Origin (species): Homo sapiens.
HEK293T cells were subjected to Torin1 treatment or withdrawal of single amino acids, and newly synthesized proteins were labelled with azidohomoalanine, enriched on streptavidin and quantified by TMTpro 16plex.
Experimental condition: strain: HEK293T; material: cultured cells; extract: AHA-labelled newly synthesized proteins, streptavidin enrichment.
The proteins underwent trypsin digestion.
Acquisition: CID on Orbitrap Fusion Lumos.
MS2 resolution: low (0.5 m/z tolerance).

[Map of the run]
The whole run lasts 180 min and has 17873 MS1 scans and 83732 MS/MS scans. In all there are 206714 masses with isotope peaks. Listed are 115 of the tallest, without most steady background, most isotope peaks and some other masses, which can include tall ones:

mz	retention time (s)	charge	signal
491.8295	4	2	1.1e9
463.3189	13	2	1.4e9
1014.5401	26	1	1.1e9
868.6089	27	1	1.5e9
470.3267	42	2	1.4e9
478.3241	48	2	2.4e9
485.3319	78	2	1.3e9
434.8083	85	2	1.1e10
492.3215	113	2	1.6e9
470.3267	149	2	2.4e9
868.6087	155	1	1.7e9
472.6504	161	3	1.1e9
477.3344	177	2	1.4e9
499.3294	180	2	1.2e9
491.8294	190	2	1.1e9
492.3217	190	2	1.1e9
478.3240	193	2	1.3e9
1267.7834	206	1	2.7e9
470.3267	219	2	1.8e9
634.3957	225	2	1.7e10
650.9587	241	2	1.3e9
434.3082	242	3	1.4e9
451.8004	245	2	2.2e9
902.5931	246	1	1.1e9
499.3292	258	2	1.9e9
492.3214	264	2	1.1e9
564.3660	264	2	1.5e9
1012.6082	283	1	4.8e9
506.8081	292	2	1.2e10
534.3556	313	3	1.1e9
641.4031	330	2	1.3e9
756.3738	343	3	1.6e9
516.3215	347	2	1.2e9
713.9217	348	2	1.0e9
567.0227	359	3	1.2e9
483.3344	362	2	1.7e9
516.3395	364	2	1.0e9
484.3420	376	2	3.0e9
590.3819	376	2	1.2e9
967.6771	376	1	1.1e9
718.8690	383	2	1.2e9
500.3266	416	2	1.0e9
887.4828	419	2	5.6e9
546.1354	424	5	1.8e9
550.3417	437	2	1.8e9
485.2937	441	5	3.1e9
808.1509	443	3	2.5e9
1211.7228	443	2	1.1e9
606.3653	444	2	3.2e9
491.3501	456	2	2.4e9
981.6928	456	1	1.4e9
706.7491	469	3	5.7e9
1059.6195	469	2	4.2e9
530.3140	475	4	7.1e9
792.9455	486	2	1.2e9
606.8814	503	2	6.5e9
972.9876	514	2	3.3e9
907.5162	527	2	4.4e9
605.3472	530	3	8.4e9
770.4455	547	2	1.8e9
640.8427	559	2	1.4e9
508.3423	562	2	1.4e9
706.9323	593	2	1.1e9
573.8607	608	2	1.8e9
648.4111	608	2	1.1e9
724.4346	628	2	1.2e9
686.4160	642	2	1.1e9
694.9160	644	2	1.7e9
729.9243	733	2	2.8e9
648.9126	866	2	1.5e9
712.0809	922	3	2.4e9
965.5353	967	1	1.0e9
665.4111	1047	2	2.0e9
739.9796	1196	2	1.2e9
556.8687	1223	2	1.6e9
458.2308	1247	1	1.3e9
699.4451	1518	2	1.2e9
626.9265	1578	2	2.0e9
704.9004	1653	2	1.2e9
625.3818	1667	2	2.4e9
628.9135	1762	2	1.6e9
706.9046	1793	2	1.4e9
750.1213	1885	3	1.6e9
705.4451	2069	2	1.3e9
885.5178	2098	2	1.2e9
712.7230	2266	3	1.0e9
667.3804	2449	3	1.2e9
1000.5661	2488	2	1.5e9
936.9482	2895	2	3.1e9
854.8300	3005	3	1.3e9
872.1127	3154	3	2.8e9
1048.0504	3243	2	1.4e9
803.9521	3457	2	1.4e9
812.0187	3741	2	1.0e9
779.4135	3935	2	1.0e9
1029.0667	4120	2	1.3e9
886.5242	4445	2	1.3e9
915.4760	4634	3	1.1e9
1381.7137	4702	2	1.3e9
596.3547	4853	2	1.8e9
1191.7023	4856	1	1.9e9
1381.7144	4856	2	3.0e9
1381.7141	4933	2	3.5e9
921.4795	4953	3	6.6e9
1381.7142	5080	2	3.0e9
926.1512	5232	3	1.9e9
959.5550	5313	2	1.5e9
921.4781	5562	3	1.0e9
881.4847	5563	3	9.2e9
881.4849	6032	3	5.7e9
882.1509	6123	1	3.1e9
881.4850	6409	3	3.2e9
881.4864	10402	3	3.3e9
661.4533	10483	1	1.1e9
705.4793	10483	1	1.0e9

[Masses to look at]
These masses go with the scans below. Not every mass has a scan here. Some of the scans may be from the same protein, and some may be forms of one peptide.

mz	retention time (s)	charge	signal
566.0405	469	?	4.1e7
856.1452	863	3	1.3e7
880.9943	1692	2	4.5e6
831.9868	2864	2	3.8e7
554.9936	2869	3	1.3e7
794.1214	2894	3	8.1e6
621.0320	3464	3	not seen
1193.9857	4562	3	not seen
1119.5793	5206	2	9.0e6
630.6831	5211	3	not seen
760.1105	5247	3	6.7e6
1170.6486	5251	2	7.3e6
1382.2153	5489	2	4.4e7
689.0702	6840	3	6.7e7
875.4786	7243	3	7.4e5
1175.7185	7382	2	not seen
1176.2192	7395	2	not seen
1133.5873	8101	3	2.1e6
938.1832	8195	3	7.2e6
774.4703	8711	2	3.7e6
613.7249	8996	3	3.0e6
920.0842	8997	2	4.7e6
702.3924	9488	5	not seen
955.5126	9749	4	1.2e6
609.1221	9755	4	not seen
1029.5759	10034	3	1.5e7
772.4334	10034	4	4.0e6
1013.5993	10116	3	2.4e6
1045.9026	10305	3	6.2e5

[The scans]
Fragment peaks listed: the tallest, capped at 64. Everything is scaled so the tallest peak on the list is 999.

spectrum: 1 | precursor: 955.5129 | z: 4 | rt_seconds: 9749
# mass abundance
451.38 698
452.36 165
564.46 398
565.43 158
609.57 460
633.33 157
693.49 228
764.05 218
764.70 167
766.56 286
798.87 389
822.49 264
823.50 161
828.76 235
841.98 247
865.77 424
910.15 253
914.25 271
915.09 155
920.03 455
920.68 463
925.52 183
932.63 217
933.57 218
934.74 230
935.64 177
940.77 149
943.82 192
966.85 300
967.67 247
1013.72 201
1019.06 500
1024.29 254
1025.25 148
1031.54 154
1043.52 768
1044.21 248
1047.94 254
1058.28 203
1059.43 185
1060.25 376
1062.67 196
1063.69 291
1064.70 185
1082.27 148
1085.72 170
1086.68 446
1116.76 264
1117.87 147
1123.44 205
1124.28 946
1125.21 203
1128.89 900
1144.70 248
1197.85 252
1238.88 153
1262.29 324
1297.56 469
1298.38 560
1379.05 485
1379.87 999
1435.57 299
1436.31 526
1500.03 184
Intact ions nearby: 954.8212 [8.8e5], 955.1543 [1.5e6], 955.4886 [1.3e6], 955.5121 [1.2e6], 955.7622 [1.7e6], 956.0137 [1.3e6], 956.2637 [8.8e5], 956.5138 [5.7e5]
Rank 1: (+304.21)-DDSYK(+304.21)PIVEYIDAQFEAYLQEELK(+304.21)
Reliability: secure
Protein: Septin-11 (SEPTIN11, Q9NVA2)
Annotated peaks: 451.38 [y1], 564.46 [y2], 693.49 [y3], 822.49 [y4], 1063.69 [y6], 609.57 [b5 2+], 764.05 [b8 2+], 828.76 [b9 2+], 910.15 [b10 2+], 966.85 [b11 2+], 1024.29 [b12 2+], 1297.56 [b17 2+], 1379.05 [b18 2+], 1435.57 [b19 2+], 932.63 [y5-H2O], 933.57 [y5-NH3], 452.36 [y1 iso1], 565.43 [y2 iso1], 823.50 [y4 iso1], 1064.70 [y6 iso1]

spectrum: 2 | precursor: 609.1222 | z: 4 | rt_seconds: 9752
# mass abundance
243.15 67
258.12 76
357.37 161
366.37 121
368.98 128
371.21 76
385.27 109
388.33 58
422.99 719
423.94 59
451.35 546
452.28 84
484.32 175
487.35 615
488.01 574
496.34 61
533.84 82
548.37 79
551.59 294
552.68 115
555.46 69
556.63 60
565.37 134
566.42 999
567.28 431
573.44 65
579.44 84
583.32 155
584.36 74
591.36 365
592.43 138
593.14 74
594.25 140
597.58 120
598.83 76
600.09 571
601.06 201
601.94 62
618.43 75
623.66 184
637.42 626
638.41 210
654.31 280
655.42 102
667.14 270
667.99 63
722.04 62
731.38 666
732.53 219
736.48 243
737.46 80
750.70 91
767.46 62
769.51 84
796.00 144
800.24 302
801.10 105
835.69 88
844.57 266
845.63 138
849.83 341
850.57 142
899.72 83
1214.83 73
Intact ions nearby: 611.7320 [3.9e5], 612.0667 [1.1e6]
Rank 1: (+304.21)-VLTILEQIPGMVVVADK(+304.21)
Reliability: secure
Protein: Putative phospholipase B-like 2 (PLBD2, Q8NHP8)
Annotated peaks: 451.35 [y1], 566.42 [y2], 637.42 [y3], 736.48 [y4], 368.98 [y4 2+], 835.69 [y5], 667.14 [y10 2+], 618.43 [b3], 366.37 [b4 2+], 844.57 [b5], 422.99 [b5 2+], 487.35 [b6 2+], 551.59 [b7 2+], 1214.83 [b8], 750.70 [b11 2+], 800.24 [b12 2+], 849.83 [b13 2+], 548.37 [y2-H2O], 722.04 [y11-H2O 2+], 731.38 [y11 2+ or b4], 452.28 [y1 iso1], 567.28 [y2 iso1], 638.41 [y3 iso1], 737.46 [y4 iso1], 845.63 [b5 iso1]

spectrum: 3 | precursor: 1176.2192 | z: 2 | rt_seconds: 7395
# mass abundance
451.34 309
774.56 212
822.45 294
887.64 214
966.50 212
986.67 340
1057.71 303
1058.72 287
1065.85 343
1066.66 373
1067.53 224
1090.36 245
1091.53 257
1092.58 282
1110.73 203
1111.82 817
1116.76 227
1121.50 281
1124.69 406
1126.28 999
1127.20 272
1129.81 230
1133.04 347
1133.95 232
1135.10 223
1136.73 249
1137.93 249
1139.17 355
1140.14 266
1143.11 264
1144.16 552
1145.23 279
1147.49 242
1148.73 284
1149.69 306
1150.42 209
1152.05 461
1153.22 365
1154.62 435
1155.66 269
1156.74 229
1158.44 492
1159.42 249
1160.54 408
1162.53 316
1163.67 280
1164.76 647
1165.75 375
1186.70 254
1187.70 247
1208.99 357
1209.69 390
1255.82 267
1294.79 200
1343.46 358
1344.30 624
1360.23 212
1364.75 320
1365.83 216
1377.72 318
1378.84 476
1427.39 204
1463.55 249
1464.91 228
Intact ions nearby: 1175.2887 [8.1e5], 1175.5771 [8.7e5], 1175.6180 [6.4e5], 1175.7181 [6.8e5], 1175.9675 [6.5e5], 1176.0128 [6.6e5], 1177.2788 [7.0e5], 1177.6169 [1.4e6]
Rank 1: (+304.21)-IEQVIVAEPGAVLLYK(+304.21) with an M+1 precursor
Reliability: uncertain
Protein: Conserved oligomeric Golgi complex subunit 6 (COG6, Q9Y2V7), if the peptide is right
Annotated peaks: 451.34 [y1], 1164.76 [y8], 1364.75 [y10], 774.56 [b4], 887.64 [b5], 986.67 [b6], 1057.71 [b7], 1186.70 [b8], 822.45 [y4-H2O], 1255.82 [a9], 1165.75 [y8 iso1], 1365.83 [y10 iso1]

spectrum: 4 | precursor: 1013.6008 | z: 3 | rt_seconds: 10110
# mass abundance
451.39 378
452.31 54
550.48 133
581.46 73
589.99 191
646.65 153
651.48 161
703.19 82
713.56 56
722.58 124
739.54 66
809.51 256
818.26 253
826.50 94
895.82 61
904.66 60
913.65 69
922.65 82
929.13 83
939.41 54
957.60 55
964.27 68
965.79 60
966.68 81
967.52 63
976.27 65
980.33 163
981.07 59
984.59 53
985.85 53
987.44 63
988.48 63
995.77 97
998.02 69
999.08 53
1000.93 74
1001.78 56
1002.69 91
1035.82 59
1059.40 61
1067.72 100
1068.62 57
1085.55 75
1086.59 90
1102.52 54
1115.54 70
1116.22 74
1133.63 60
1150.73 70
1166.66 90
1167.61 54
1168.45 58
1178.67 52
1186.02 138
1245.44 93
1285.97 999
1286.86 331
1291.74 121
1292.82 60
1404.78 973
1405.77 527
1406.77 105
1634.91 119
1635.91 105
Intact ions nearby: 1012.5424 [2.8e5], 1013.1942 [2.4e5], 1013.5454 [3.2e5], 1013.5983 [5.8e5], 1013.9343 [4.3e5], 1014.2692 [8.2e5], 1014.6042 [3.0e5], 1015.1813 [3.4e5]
Rank 1: (+304.21)-YLSAPDNLLIPQLNFLLSATVK(+304.21)
Reliability: secure
Protein: Conserved oligomeric Golgi complex subunit 6 (COG6, Q9Y2V7)
Annotated peaks: 451.39 [y1], 550.48 [y2], 651.48 [y3], 722.58 [y4], 809.51 [y5], 922.65 [y6], 1634.91 [y12], 818.26 [y12 2+], 581.46 [b2], 739.54 [b4], 1178.67 [b8], 589.99 [b8 2+], 1291.74 [b9], 646.65 [b9 2+], 1404.78 [b10], 703.19 [b10 2+], 929.13 [b14 2+], 1002.69 [b15 2+], 1245.44 [b20 2+], 904.66 [y6-H2O], 1186.02 [y19 2+ or b19-H2O 2+], 1285.97 [b21-H2O 2+ or y21 2+], 452.31 [y1 iso1], 1292.82 [b9 iso1], 1405.77 [b10 iso1], 1635.91 [y12 iso1]

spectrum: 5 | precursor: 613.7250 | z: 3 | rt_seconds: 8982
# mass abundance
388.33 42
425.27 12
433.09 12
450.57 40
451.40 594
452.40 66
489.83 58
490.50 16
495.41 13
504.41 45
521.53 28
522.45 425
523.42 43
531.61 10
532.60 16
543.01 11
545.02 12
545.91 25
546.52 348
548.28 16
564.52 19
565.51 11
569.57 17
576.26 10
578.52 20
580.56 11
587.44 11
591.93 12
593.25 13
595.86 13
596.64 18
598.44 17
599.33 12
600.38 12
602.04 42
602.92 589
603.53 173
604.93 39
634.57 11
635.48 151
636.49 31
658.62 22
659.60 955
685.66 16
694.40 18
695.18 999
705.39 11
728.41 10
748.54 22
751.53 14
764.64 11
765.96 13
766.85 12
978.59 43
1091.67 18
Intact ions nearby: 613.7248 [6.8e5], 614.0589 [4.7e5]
Rank 1: (+304.21)-FLNGLEILLAK(+304.21)
Reliability: secure
Protein: Midasin (MDN1, Q9NU22)
Annotated peaks: 451.40 [y1], 522.45 [y2], 635.48 [y3], 748.54 [y4], 978.59 [b6], 489.83 [b6 2+], 546.52 [b7 2+], 602.92 [b8 2+], 659.60 [b9 2+], 695.18 [b10 2+], 504.41 [y2-H2O], 523.42 [y2 iso1], 636.49 [y3 iso1]

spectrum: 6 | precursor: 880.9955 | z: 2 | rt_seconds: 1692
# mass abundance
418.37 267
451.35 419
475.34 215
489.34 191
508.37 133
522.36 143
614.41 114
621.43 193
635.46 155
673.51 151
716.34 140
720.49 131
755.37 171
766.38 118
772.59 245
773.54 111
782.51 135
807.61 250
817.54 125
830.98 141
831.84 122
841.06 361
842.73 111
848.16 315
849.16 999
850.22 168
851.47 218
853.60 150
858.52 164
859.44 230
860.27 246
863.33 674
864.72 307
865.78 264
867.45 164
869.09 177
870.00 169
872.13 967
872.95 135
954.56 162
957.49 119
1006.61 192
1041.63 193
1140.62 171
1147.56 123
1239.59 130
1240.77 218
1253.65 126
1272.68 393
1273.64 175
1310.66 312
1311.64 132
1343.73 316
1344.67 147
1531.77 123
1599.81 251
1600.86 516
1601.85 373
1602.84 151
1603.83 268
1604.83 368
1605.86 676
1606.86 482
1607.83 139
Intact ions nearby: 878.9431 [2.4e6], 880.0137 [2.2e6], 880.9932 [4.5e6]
Rank 1: (+304.21)-GSATVSFGELGK(+304.21)
Reliability: probable
Protein: Arginine-hydroxylase NDUFAF5, mitochondrial (NDUFAF5, Q5TEU4)
Annotated peaks: 451.35 [y1], 508.37 [y2], 1041.63 [y7], 720.49 [b5], 1253.65 [b10], 1310.66 [b11], 621.43 [b4 or y3], 807.61 [y5 or b6], 954.56 [y6 or b7], 1140.62 [b9 or y8], 872.13 [parent-H2O 2+], 1311.64 [b11 iso1]

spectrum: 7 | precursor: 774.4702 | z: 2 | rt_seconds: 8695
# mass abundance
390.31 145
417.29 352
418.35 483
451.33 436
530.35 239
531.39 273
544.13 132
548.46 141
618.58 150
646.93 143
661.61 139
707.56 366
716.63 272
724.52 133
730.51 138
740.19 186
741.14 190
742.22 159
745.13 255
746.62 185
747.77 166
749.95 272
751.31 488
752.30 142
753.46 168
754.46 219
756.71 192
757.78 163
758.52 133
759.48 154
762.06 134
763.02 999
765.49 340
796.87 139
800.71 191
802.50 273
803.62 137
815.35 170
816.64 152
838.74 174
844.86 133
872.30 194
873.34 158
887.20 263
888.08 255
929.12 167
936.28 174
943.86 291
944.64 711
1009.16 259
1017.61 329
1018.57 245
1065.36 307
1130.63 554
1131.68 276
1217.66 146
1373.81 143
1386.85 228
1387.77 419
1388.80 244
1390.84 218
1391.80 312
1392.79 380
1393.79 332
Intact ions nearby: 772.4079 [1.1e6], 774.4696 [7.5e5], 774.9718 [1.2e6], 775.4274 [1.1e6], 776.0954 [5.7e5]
Rank 1: (+304.21)-IISAISELLER
Reliability: secure
Protein: Midasin (MDN1, Q9NU22)
Annotated peaks: 417.29 [y3], 530.35 [y4], 1017.61 [y9], 1130.63 [y10], 418.35 [b1], 531.39 [b2], 802.50 [b5], 1373.81 [b10], 390.31 [a1], 765.49 [parent-H2O 2+], 803.62 [b5 iso1]

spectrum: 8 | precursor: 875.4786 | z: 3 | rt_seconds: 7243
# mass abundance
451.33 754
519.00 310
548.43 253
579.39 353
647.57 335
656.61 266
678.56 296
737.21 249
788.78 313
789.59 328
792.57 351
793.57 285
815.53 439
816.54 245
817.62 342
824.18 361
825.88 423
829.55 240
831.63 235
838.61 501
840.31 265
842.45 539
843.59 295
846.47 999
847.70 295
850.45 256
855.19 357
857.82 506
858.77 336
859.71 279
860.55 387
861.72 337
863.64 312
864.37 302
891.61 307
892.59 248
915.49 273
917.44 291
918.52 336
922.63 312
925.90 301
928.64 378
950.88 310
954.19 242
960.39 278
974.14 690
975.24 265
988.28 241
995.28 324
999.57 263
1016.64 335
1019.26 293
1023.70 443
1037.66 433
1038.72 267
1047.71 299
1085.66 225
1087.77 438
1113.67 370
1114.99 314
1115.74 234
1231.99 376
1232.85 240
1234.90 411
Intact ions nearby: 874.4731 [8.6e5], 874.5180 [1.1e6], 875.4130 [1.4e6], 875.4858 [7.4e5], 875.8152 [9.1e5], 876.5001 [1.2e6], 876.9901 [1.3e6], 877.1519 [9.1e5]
Rank 1: (+304.21)-LLEDDFWADVSTLHVQK(+304.21)
Reliability: secure
Protein: Midasin (MDN1, Q9NU22)
Annotated peaks: 451.33 [y1], 579.39 [y2], 678.56 [y3], 815.53 [y4], 928.64 [y5], 925.90 [y13 2+], 1047.71 [y15 2+], 1037.66 [b6], 974.14 [b14 2+], 1023.70 [b15 2+], 1087.77 [b16 2+], 789.59 [b11-H2O 2+], 816.54 [y4 iso1], 1038.72 [b6 iso1]

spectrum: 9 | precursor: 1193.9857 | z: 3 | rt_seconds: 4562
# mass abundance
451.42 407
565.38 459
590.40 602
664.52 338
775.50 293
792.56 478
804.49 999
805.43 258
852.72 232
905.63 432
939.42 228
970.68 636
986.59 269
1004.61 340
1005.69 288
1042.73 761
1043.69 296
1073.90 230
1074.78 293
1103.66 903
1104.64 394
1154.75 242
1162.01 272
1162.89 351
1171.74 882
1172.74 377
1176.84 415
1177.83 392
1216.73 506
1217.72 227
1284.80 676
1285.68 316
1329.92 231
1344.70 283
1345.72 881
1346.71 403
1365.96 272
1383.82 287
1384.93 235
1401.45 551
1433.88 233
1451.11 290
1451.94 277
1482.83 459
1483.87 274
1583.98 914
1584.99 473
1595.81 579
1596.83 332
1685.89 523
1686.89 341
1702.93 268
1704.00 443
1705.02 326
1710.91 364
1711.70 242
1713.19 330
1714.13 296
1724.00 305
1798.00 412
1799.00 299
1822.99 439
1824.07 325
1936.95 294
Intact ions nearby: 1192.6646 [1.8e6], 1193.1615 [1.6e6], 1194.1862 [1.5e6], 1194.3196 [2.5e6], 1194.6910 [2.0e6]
Rank 1: (+304.21)-TSVQFQN(+0.98)FSPTVVHPGDLQTQLAVQTK(+304.21)
Reliability: outside chance
Not ruled out: (+304.21)-TSVQ(+0.98)FQNFSPTVVHPGDLQTQLAVQTK(+304.21) [outside chance]; (+304.21)-TSVQFQ(+0.98)NFSPTVVHPGDLQTQLAVQTK(+304.21) [outside chance]
Protein: AP-2 complex subunit alpha-1 (AP2A1, O95782), if the peptide is right
Annotated peaks for the leading candidate: 451.42 [y1], 1433.88 [y10], 1702.93 [y13], 1162.01 [y19 2+], 1344.70 [b9], 939.42 [b14 2+], 1073.90 [b17 2+], 1365.96 [b22 2+], 1401.45 [b23 2+], 1451.11 [b24 2+]

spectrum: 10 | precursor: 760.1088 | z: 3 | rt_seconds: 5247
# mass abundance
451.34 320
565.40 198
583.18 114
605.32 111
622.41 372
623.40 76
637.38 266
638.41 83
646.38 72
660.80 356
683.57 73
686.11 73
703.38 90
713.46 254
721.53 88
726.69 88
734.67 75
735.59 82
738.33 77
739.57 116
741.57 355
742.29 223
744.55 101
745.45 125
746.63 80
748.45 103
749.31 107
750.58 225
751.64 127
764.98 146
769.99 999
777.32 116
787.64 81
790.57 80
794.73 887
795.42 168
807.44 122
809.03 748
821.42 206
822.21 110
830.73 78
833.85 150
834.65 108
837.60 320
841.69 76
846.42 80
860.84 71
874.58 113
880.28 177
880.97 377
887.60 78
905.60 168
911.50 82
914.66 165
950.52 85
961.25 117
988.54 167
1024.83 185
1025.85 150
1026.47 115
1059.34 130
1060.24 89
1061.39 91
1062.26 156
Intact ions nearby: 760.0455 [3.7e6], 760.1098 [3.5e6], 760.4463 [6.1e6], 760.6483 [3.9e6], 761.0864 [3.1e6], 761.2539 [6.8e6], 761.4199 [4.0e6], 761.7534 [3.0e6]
Rank 1: (+304.21)-ELFLTAGGAGGLHLWK(+304.21)
Reliability: probable
Protein: Dynein axonemal assembly factor 10 (DNAAF10, Q96MX6)
Annotated peaks: 451.34 [y1], 637.38 [y2], 750.58 [y3], 887.60 [y4], 686.11 [y11 2+], 807.44 [b4], 583.18 [b9 2+], 764.98 [b13 2+], 821.42 [b14 2+], 638.41 [y2 iso1], 751.64 [y3 iso1]

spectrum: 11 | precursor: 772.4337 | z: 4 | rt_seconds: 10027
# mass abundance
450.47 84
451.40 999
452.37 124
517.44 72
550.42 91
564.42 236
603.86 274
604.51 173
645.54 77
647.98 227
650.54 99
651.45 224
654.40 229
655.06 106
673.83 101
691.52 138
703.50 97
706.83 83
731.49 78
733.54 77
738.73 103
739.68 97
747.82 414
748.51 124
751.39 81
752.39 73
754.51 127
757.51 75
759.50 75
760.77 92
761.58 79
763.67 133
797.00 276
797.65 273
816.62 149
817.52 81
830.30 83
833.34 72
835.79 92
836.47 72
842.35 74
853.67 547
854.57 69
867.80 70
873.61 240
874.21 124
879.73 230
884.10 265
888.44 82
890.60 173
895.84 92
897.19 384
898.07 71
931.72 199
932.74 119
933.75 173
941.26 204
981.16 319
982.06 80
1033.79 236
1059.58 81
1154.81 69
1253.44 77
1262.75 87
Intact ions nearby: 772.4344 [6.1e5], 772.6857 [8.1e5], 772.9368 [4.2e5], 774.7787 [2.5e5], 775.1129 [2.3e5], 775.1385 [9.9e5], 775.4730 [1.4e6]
Rank 1: (+304.21)-LVEGLDQFTGEVISSVSELQSLK(+304.21)
Reliability: secure
Protein: Midasin (MDN1, Q9NU22)
Annotated peaks: 451.40 [y1], 564.42 [y2], 651.45 [y3], 647.98 [y9 2+], 691.52 [y10 2+], 797.65 [y12 2+], 890.60 [y14 2+], 941.26 [y15 2+], 517.44 [b2], 703.50 [b4], 816.62 [b5], 1059.58 [b7], 797.00 [b12 2+], 853.67 [b13 2+], 897.19 [b14 2+], 1033.79 [b17 2+], 1154.81 [b19 2+], 981.16 [b16-H2O 2+], 1253.44 [b21-H2O 2+], 747.82 [b11 2+ or y11 2+], 931.72 [b15-H2O 2+ or b6], 452.37 [y1 iso1], 817.52 [b5 iso1]

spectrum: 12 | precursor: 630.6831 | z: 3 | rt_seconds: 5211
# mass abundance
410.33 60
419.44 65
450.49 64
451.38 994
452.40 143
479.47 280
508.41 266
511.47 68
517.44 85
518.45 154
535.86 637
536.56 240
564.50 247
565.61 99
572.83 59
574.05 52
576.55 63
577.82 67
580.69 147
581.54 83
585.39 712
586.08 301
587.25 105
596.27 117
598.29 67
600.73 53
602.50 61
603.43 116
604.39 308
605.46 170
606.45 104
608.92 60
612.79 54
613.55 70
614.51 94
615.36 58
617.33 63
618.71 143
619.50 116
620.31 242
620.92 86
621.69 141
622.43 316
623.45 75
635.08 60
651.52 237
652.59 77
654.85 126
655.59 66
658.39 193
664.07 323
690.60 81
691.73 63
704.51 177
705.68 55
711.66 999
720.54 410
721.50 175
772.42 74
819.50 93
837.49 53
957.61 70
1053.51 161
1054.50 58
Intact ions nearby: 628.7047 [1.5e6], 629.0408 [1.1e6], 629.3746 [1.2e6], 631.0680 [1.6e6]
Rank 1: (+304.21)-WNDVSFWSIK(+304.21)
Reliability: secure
Protein: Midasin (MDN1, Q9NU22)
Annotated peaks: 451.38 [y1], 564.50 [y2], 651.52 [y3], 419.44 [y4 2+], 536.56 [y6 2+], 586.08 [y7 2+], 819.50 [b4], 1053.51 [b6], 620.31 [b7 2+], 664.07 [b8 2+], 518.45 [b6-H2O 2+], 654.85 [b8-H2O 2+], 711.66 [b9-H2O 2+], 720.54 [b9 2+ or b3], 452.40 [y1 iso1], 565.61 [y2 iso1], 652.59 [y3 iso1], 1054.50 [b6 iso1]

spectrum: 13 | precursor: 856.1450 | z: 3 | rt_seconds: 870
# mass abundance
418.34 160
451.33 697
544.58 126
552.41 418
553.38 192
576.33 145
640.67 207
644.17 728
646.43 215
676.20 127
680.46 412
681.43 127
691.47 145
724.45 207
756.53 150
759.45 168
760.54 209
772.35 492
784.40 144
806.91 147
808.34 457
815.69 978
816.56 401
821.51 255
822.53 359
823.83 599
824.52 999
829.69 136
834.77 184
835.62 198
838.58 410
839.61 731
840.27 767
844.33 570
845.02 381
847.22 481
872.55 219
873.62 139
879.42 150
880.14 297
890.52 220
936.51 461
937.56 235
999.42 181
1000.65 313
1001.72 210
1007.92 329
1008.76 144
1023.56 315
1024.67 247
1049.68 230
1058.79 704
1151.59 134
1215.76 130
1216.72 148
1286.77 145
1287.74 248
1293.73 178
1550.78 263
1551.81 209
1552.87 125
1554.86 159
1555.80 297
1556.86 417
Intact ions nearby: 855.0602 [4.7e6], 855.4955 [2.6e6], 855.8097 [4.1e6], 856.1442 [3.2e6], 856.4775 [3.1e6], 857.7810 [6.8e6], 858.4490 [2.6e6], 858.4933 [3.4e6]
Rank 1: (+304.21)-AAAQLLQSQ(+0.98)AQQSGAQQTK(+304.21)
Reliability: outside chance
Not ruled out: (+304.21)-AAAQLLQSQAQ(+0.98)QSGAQQTK(+304.21) [outside chance]; (+304.21)-AAAQLLQ(+0.98)SQAQQSGAQQTK(+304.21) [outside chance]; (+304.21)-AAAQLLQSQAQQSGAQQTK(+304.21) with an M+1 precursor [outside chance]
Protein: Septin-11 (SEPTIN11, Q9NVA2)
Annotated peaks for the leading candidate: 451.33 [y1], 552.41 [y2], 680.46 [y3], 808.34 [y4], 879.42 [y5], 936.51 [y6], 1023.56 [y7], 1151.59 [y8], 576.33 [y8 2+], 640.67 [y9 2+], 676.20 [y10 2+], 784.40 [y12 2+], 646.43 [b4], 759.45 [b5], 872.55 [b6], 1000.65 [b7], 1216.72 [b9], 1287.74 [b10], 644.17 [b10 2+], 772.35 [b12 2+], 844.33 [b14 2+], 880.14 [b15 2+], 1007.92 [b17 2+], 1058.79 [b18 2+], 806.91 [b13-H2O 2+], 835.62 [b14-H2O 2+], 1049.68 [b18-H2O 2+], 553.38 [y2 iso1], 681.43 [y3 iso1], 873.62 [b6 iso1], 937.56 [y6 iso1], 1001.72 [b7 iso1], 1024.67 [y7 iso1]

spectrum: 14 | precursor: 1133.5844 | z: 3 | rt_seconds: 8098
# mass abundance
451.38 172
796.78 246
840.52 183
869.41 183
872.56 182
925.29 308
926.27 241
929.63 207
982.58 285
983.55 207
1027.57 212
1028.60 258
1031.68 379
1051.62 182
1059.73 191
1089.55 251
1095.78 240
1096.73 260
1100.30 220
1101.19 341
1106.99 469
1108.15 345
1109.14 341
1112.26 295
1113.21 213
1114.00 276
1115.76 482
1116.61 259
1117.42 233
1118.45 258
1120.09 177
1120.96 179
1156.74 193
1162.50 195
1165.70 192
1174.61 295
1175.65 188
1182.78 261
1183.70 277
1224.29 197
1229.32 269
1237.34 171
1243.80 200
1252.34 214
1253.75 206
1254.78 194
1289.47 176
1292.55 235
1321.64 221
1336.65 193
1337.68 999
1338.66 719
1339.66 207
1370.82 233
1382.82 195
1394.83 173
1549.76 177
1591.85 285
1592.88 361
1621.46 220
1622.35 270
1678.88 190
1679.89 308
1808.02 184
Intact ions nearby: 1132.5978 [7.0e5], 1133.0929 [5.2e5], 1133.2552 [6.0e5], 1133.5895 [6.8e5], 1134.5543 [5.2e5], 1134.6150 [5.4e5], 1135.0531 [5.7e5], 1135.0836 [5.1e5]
Rank 1: (+304.21)-LSEEYTFYPDAVSPLQ(+0.98)ASILQLQHGMR
Reliability: favoured
Not ruled out: (+304.21)-LSEEYTFYPDAVSPLQASILQLQ(+0.98)HGMR [outside chance]
Protein: Midasin (MDN1, Q9NU22)
Annotated peaks for the leading candidate: 869.41 [y7], 982.58 [y8], 1182.78 [y10], 1253.75 [y11], 1382.82 [y12], 1592.88 [y14], 1679.89 [y15], 840.52 [y15 2+], 925.29 [y17 2+], 1031.68 [y19 2+], 1237.34 [y22 2+], 1027.57 [b6], 1174.61 [b7], 1337.68 [b8], 1549.76 [b10], 1165.70 [y10-NH3], 1100.30 [b17-H2O 2+], 983.55 [y8 iso1], 1175.65 [b7 iso1], 1254.78 [y11 iso1], 1338.66 [b8 iso1]

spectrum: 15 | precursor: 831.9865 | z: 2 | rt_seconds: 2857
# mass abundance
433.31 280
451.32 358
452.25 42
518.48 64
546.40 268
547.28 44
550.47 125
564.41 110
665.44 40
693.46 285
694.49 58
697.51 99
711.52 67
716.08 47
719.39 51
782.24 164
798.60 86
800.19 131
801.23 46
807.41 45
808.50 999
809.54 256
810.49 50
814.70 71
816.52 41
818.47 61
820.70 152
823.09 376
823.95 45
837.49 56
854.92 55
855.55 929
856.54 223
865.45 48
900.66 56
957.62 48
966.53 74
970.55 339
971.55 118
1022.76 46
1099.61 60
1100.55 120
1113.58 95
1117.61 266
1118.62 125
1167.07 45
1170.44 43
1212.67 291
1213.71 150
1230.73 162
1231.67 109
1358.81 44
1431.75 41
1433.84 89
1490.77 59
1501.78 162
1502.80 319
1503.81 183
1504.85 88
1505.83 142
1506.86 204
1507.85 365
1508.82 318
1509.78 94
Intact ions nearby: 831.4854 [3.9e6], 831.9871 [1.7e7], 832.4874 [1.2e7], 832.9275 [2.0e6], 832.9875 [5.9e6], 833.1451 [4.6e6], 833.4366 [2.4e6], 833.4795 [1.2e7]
Rank 1: (+304.21)-QMFVM(+15.99)RVK(+304.21)
Reliability: secure
Protein: Septin-11 (SEPTIN11, Q9NVA2)
Annotated peaks: 451.32 [y1], 1099.61 [y6], 1230.73 [y7], 433.31 [b1], 564.41 [b2], 711.52 [b3], 810.49 [b4], 957.62 [b5], 1113.58 [b6], 1212.67 [b7], 546.40 [b2-H2O], 693.46 [b3-H2O], 550.47 [y2 or y6 2+], 823.09 [parent-H2O 2+], 452.25 [y1 iso1], 1231.67 [y7 iso1]

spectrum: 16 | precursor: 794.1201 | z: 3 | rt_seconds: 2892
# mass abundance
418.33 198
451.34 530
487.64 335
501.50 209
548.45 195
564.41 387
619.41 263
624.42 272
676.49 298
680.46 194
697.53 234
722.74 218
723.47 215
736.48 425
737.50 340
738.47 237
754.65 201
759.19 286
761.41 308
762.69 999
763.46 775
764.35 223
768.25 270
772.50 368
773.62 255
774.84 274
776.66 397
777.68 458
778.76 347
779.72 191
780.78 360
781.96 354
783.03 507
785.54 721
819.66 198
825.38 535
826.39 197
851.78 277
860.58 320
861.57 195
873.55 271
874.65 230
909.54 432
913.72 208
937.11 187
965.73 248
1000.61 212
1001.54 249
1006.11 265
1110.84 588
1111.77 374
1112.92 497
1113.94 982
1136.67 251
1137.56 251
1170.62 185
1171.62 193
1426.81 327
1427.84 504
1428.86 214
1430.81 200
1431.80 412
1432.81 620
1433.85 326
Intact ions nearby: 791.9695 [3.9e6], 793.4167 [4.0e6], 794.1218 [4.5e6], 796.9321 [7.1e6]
Rank 1: (+304.21)-GTGVIQ(+0.98)LYEIQHGDLK(+304.21)
Reliability: uncertain
Not ruled out: (+304.21)-GTGVIQLYEIQHGDLK(+304.21) with an M+1 precursor [outside chance]; (+304.21)-GTGVIQLYEIQ(+0.98)HGDLK(+304.21) [outside chance]
Protein: Dynein axonemal assembly factor 10 (DNAAF10, Q96MX6), if the peptide is right
Annotated peaks for the leading candidate: 451.34 [y1], 564.41 [y2], 736.48 [y4], 873.55 [y5], 1001.54 [y6], 825.38 [y11 2+], 619.41 [b4], 754.65 [b11 2+], 851.78 [b13 2+], 965.73 [b15 2+], 501.50 [y6 2+ or y10-H2O 3+]

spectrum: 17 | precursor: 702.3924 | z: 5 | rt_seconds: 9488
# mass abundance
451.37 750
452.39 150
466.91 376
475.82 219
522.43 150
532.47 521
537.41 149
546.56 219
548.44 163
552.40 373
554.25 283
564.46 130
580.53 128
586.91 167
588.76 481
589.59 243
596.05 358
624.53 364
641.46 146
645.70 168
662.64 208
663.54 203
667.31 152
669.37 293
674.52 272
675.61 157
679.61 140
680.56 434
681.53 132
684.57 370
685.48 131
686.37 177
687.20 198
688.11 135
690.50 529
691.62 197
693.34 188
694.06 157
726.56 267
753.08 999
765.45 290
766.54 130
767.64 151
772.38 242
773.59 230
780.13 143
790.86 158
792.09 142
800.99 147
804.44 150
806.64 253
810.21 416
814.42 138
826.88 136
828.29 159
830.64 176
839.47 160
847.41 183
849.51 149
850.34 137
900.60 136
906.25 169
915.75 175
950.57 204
Rank 1: (+304.21)-LLGFGSALLDNVDPNPENFVGAGIIQTK(+304.21)
Reliability: probable
Protein: AP-2 complex subunit alpha-1 (AP2A1, O95782)
Annotated peaks: 451.37 [y1], 552.40 [y2], 680.56 [y3], 596.05 [y9 2+], 950.57 [b7], 452.39 [y1 iso1], 681.53 [y3 iso1]

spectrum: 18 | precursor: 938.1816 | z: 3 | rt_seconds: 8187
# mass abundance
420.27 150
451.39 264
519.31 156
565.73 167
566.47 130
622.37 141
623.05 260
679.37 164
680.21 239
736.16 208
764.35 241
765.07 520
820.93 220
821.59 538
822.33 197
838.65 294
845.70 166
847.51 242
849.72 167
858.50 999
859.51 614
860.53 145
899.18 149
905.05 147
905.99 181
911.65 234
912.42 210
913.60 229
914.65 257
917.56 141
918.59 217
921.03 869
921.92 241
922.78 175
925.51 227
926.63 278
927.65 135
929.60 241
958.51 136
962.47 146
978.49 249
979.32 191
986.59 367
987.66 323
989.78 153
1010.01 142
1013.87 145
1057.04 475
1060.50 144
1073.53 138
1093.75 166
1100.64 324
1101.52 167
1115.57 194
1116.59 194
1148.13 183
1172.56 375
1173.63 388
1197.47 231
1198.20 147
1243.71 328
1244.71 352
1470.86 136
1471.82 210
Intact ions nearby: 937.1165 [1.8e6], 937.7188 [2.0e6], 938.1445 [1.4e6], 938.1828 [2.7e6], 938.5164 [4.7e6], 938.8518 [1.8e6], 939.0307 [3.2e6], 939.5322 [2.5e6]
Rank 1: (+304.21)-EIINAIDGIGGLGIGEGAPEIVTGSR
Reliability: probable
Protein: Dynein axonemal assembly factor 10 (DNAAF10, Q96MX6)
Annotated peaks: 420.27 [y4], 519.31 [y5], 858.50 [y8], 929.60 [y9], 986.59 [y10], 1115.57 [y11], 1172.56 [y12], 958.51 [b6], 1073.53 [b7], 1243.71 [b9], 1470.86 [b12], 820.93 [b14 2+], 849.72 [b15 2+], 1148.13 [b21 2+], 1197.47 [b22 2+], 905.05 [b16-H2O 2+], 859.51 [y8 iso1]

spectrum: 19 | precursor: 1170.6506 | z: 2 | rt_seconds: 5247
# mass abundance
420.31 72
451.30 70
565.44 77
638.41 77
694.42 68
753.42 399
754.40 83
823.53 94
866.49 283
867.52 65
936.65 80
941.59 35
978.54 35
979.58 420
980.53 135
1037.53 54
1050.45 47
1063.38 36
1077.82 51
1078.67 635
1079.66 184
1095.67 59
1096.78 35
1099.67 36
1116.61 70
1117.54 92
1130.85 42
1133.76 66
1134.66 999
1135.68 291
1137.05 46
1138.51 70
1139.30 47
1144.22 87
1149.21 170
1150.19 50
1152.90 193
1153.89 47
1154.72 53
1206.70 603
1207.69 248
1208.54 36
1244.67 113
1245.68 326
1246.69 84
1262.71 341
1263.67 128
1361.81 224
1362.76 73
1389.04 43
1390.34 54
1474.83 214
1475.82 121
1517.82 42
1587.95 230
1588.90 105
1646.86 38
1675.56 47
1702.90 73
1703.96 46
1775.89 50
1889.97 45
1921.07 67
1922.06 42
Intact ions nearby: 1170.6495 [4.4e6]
Rank 1: (+304.21)-DFADILVQPTLEENK(+304.21)
Reliability: secure
Protein: Midasin (MDN1, Q9NU22)
Annotated peaks: 451.30 [y1], 565.44 [y2], 694.42 [y3], 823.53 [y4], 936.65 [y5], 1037.53 [y6], 1134.66 [y7], 1262.71 [y8], 1361.81 [y9], 1474.83 [y10], 1587.95 [y11], 1702.90 [y12], 1921.07 [y14], 420.31 [b1], 638.41 [b3], 753.42 [b4], 866.49 [b5], 979.58 [b6], 1078.67 [b7], 1206.70 [b8], 1517.82 [b11], 1646.86 [b12], 1775.89 [b13], 1889.97 [b14], 1116.61 [y7-H2O], 1117.54 [y7-NH3], 1244.67 [y8-H2O], 1245.68 [y8-NH3], 754.40 [b4 iso1], 867.52 [b5 iso1], 980.53 [b6 iso1], 1079.66 [b7 iso1], 1135.68 [y7 iso1], 1207.69 [b8 iso1], 1246.69 [y8-NH3 iso1], 1263.67 [y8 iso1], 1362.76 [y9 iso1], 1475.82 [y10 iso1], 1588.90 [y11 iso1], 1703.96 [y12 iso1], 1922.06 [y14 iso1]

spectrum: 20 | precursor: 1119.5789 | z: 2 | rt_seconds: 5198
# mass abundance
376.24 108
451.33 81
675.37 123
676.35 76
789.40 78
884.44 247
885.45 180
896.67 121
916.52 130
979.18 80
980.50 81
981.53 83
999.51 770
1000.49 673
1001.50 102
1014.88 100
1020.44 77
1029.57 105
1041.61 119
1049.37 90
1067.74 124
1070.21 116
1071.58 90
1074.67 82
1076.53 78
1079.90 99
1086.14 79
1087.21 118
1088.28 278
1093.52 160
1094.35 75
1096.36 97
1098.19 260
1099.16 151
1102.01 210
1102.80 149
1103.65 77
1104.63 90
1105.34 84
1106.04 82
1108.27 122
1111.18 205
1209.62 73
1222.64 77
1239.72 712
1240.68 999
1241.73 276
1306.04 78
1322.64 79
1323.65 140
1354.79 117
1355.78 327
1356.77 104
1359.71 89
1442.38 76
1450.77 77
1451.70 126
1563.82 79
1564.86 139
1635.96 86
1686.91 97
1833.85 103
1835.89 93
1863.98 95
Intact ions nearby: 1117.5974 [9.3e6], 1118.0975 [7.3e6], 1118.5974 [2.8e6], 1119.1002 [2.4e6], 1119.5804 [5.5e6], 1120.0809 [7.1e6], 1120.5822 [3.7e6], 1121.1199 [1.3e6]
Rank 1: (+304.21)-TFSEDDPILQIAIDNSR
Reliability: secure
Protein: Nuclear pore complex protein Nup155 (NUP155, O75694)
Annotated peaks: 376.24 [y3], 675.37 [y6], 916.52 [y8], 1029.57 [y9], 1239.72 [y11], 1354.79 [y12], 884.44 [b5], 999.51 [b6], 1209.62 [b8], 1322.64 [b9], 1450.77 [b10], 1563.82 [b11], 1222.64 [y11-NH3], 1451.70 [y13-H2O], 981.53 [b6-H2O], 885.45 [b5 iso1]

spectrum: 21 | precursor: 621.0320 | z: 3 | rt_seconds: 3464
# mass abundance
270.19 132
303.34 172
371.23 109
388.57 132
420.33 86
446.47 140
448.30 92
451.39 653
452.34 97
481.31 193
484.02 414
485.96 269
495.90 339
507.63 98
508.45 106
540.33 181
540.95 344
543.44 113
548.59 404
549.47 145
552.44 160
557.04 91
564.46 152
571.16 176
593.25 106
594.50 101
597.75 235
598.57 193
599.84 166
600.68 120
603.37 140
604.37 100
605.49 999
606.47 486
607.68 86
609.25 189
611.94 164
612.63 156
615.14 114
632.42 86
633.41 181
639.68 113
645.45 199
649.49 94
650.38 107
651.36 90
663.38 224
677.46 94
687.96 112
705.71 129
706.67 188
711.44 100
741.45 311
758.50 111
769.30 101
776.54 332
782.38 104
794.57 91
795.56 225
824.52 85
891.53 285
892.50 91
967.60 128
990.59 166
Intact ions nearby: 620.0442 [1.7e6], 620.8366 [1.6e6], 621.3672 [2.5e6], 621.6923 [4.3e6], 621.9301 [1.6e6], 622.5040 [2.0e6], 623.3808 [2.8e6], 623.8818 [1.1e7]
Rank 1: (+304.21)-QMVIDVLH(+15.99)PGK(+304.21)
Reliability: favoured
Protein: Small ribosomal subunit protein eS24 (RPS24, P62847), if the peptide is right
Annotated peaks: 451.39 [y1], 508.45 [y2], 605.49 [y3], 758.50 [y4], 485.96 [y6 2+], 599.84 [y8 2+], 649.49 [y9 2+], 663.38 [b3], 776.54 [b4], 891.53 [b5], 446.47 [b5 2+], 990.59 [b6], 495.90 [b6 2+], 552.44 [b7 2+], 677.46 [b9 2+], 741.45 [y4-NH3], 645.45 [b3-H2O], 543.44 [y7 2+ or b7-H2O 2+], 452.34 [y1 iso1], 606.47 [y3 iso1], 892.50 [b5 iso1]

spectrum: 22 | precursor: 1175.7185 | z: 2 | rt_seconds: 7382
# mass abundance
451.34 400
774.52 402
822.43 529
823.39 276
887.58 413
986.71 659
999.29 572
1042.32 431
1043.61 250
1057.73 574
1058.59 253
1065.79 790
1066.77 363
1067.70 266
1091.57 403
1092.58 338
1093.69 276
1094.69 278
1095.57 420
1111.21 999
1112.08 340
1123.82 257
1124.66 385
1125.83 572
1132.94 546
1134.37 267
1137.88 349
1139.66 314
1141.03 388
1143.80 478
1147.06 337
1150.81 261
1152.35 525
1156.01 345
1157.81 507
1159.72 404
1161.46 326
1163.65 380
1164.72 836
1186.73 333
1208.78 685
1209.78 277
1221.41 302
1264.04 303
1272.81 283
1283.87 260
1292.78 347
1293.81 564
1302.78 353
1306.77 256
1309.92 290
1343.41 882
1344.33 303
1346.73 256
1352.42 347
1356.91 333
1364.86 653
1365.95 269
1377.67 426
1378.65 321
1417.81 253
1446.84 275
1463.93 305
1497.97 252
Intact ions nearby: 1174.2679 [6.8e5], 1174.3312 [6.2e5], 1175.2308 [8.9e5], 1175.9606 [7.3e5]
Rank 1: (+304.21)-IEQVIVAEPGAVLLYK(+304.21)
Reliability: probable
Protein: Conserved oligomeric Golgi complex subunit 6 (COG6, Q9Y2V7)
Annotated peaks: 451.34 [y1], 1067.70 [y7], 1164.72 [y8], 1293.81 [y9], 1364.86 [y10], 1463.93 [y11], 774.52 [b4], 887.58 [b5], 986.71 [b6], 1057.73 [b7], 1186.73 [b8], 1283.87 [b9], 1446.84 [y11-NH3], 1058.59 [b7 iso1], 1365.95 [y10 iso1]

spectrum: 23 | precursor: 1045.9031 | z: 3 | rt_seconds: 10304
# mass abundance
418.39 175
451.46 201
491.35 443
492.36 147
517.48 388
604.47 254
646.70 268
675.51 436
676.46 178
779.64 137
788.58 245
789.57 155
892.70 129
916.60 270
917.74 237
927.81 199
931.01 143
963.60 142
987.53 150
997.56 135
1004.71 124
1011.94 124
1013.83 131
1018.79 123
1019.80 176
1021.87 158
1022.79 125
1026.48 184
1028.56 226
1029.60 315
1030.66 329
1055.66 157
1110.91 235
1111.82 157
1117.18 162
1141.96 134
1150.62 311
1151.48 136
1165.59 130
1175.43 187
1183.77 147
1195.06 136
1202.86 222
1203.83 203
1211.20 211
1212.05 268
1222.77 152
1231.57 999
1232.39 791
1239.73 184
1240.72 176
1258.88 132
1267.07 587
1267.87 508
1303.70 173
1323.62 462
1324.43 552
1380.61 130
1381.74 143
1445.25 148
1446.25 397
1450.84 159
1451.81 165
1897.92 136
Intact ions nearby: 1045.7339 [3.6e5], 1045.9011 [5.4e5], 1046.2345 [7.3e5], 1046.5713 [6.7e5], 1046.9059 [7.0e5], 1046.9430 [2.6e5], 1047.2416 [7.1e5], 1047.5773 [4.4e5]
Compared with scan 20, the neutral mass is about 897.54 Da heavier. The peaks in common include that scan's y6, y8, y9 and y11.
Rank 1: (+304.21)-LVPSLLQFTFSEDDPILQIAIDNSR
Reliability: secure
Protein: Nuclear pore complex protein Nup155 (NUP155, O75694)
Annotated peaks: 491.35 [y4], 604.47 [y5], 675.51 [y6], 788.58 [y7], 916.60 [y8], 1029.60 [y9], 1239.73 [y11], 418.39 [b1], 517.48 [b2], 927.81 [b6], 1055.66 [b7], 1202.86 [b8], 1450.84 [b10], 997.56 [b15 2+], 1110.91 [b17 2+], 1231.57 [b19 2+], 1267.07 [b20 2+], 1323.62 [b21 2+], 492.36 [y4 iso1], 676.46 [y6 iso1], 789.57 [y7 iso1], 1203.83 [b8 iso1], 1240.72 [y11 iso1]

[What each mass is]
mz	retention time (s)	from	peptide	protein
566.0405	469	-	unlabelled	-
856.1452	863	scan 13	(+304.21)-AAAQLLQSQ(+0.98)AQQSGAQQTK(+304.21) (modification uncertain)	SEPTIN11
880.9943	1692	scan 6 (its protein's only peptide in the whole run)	(+304.21)-GSATVSFGELGK(+304.21)	NDUFAF5 (rests on one peptide)
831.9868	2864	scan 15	(+304.21)-QMFVM(+15.99)RVK(+304.21)	SEPTIN11
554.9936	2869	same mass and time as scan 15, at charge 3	(+304.21)-QMFVM(+15.99)RVK(+304.21)	SEPTIN11
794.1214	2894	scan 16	(+304.21)-GTGVIQ(+0.98)LYEIQHGDLK(+304.21) (only a guess)	DNAAF10, if the peptide is right
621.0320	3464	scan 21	(+304.21)-QMVIDVLH(+15.99)PGK(+304.21) (uncertain)	RPS24, if the peptide is right
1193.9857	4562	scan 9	(+304.21)-TSVQFQN(+0.98)FSPTVVHPGDLQTQLAVQTK(+304.21) (only a guess)	AP2A1, if the peptide is right
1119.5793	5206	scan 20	(+304.21)-TFSEDDPILQIAIDNSR	NUP155
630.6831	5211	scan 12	(+304.21)-WNDVSFWSIK(+304.21)	MDN1
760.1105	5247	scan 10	(+304.21)-ELFLTAGGAGGLHLWK(+304.21)	DNAAF10
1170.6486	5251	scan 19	(+304.21)-DFADILVQPTLEENK(+304.21)	MDN1
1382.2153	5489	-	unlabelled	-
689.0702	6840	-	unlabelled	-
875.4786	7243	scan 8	(+304.21)-LLEDDFWADVSTLHVQK(+304.21)	MDN1
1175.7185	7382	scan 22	(+304.21)-IEQVIVAEPGAVLLYK(+304.21)	COG6
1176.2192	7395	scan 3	(+304.21)-IEQVIVAEPGAVLLYK(+304.21) with an M+1 precursor (uncertain)	COG6, if the peptide is right
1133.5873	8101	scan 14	(+304.21)-LSEEYTFYPDAVSPLQ(+0.98)ASILQLQHGMR (site uncertain)	MDN1
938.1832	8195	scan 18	(+304.21)-EIINAIDGIGGLGIGEGAPEIVTGSR	DNAAF10
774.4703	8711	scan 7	(+304.21)-IISAISELLER	MDN1
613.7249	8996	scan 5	(+304.21)-FLNGLEILLAK(+304.21)	MDN1
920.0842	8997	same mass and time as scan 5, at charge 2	(+304.21)-FLNGLEILLAK(+304.21)	MDN1
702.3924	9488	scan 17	(+304.21)-LLGFGSALLDNVDPNPENFVGAGIIQTK(+304.21)	AP2A1
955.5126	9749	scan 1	(+304.21)-DDSYK(+304.21)PIVEYIDAQFEAYLQEELK(+304.21)	SEPTIN11
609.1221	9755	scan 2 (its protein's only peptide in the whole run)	(+304.21)-VLTILEQIPGMVVVADK(+304.21)	PLBD2 (rests on one peptide)
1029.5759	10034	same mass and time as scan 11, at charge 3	(+304.21)-LVEGLDQFTGEVISSVSELQSLK(+304.21)	MDN1
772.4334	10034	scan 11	(+304.21)-LVEGLDQFTGEVISSVSELQSLK(+304.21)	MDN1
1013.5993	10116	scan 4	(+304.21)-YLSAPDNLLIPQLNFLLSATVK(+304.21)	COG6
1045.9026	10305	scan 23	(+304.21)-LVPSLLQFTFSEDDPILQIAIDNSR	NUP155

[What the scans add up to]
- Scans 1, 13 and 15: 3 peptides of Septin-11 (SEPTIN11, Q9NVA2). These scans cover residues 111-134, 343-350 and 400-418 of its 429 residues.
- Scans 4 and 22: 2 peptides of Conserved oligomeric Golgi complex subunit 6 (COG6, Q9Y2V7). These scans cover residues 361-376 and 588-609 of its 657 residues. Scan 3 may belong here too.
- Scans 5, 7, 8, 11, 12, 14 and 19: 7 peptides of Midasin (MDN1, Q9NU22). These scans cover residues 3386-3412, 3584-3598, 3773-3783, 3951-3960, 4080-4102 and 4557-4584 of its 5596 residues.
- Scans 10 and 18: 2 peptides of Dynein axonemal assembly factor 10 (DNAAF10, Q96MX6). These scans cover residues 112-137 and 273-288 of its 357 residues. Scan 16 may belong here too.
- Scans 20 and 23: 2 peptides of Nuclear pore complex protein Nup155 (NUP155, O75694). These scans cover residues 264-288 of its 1391 residues.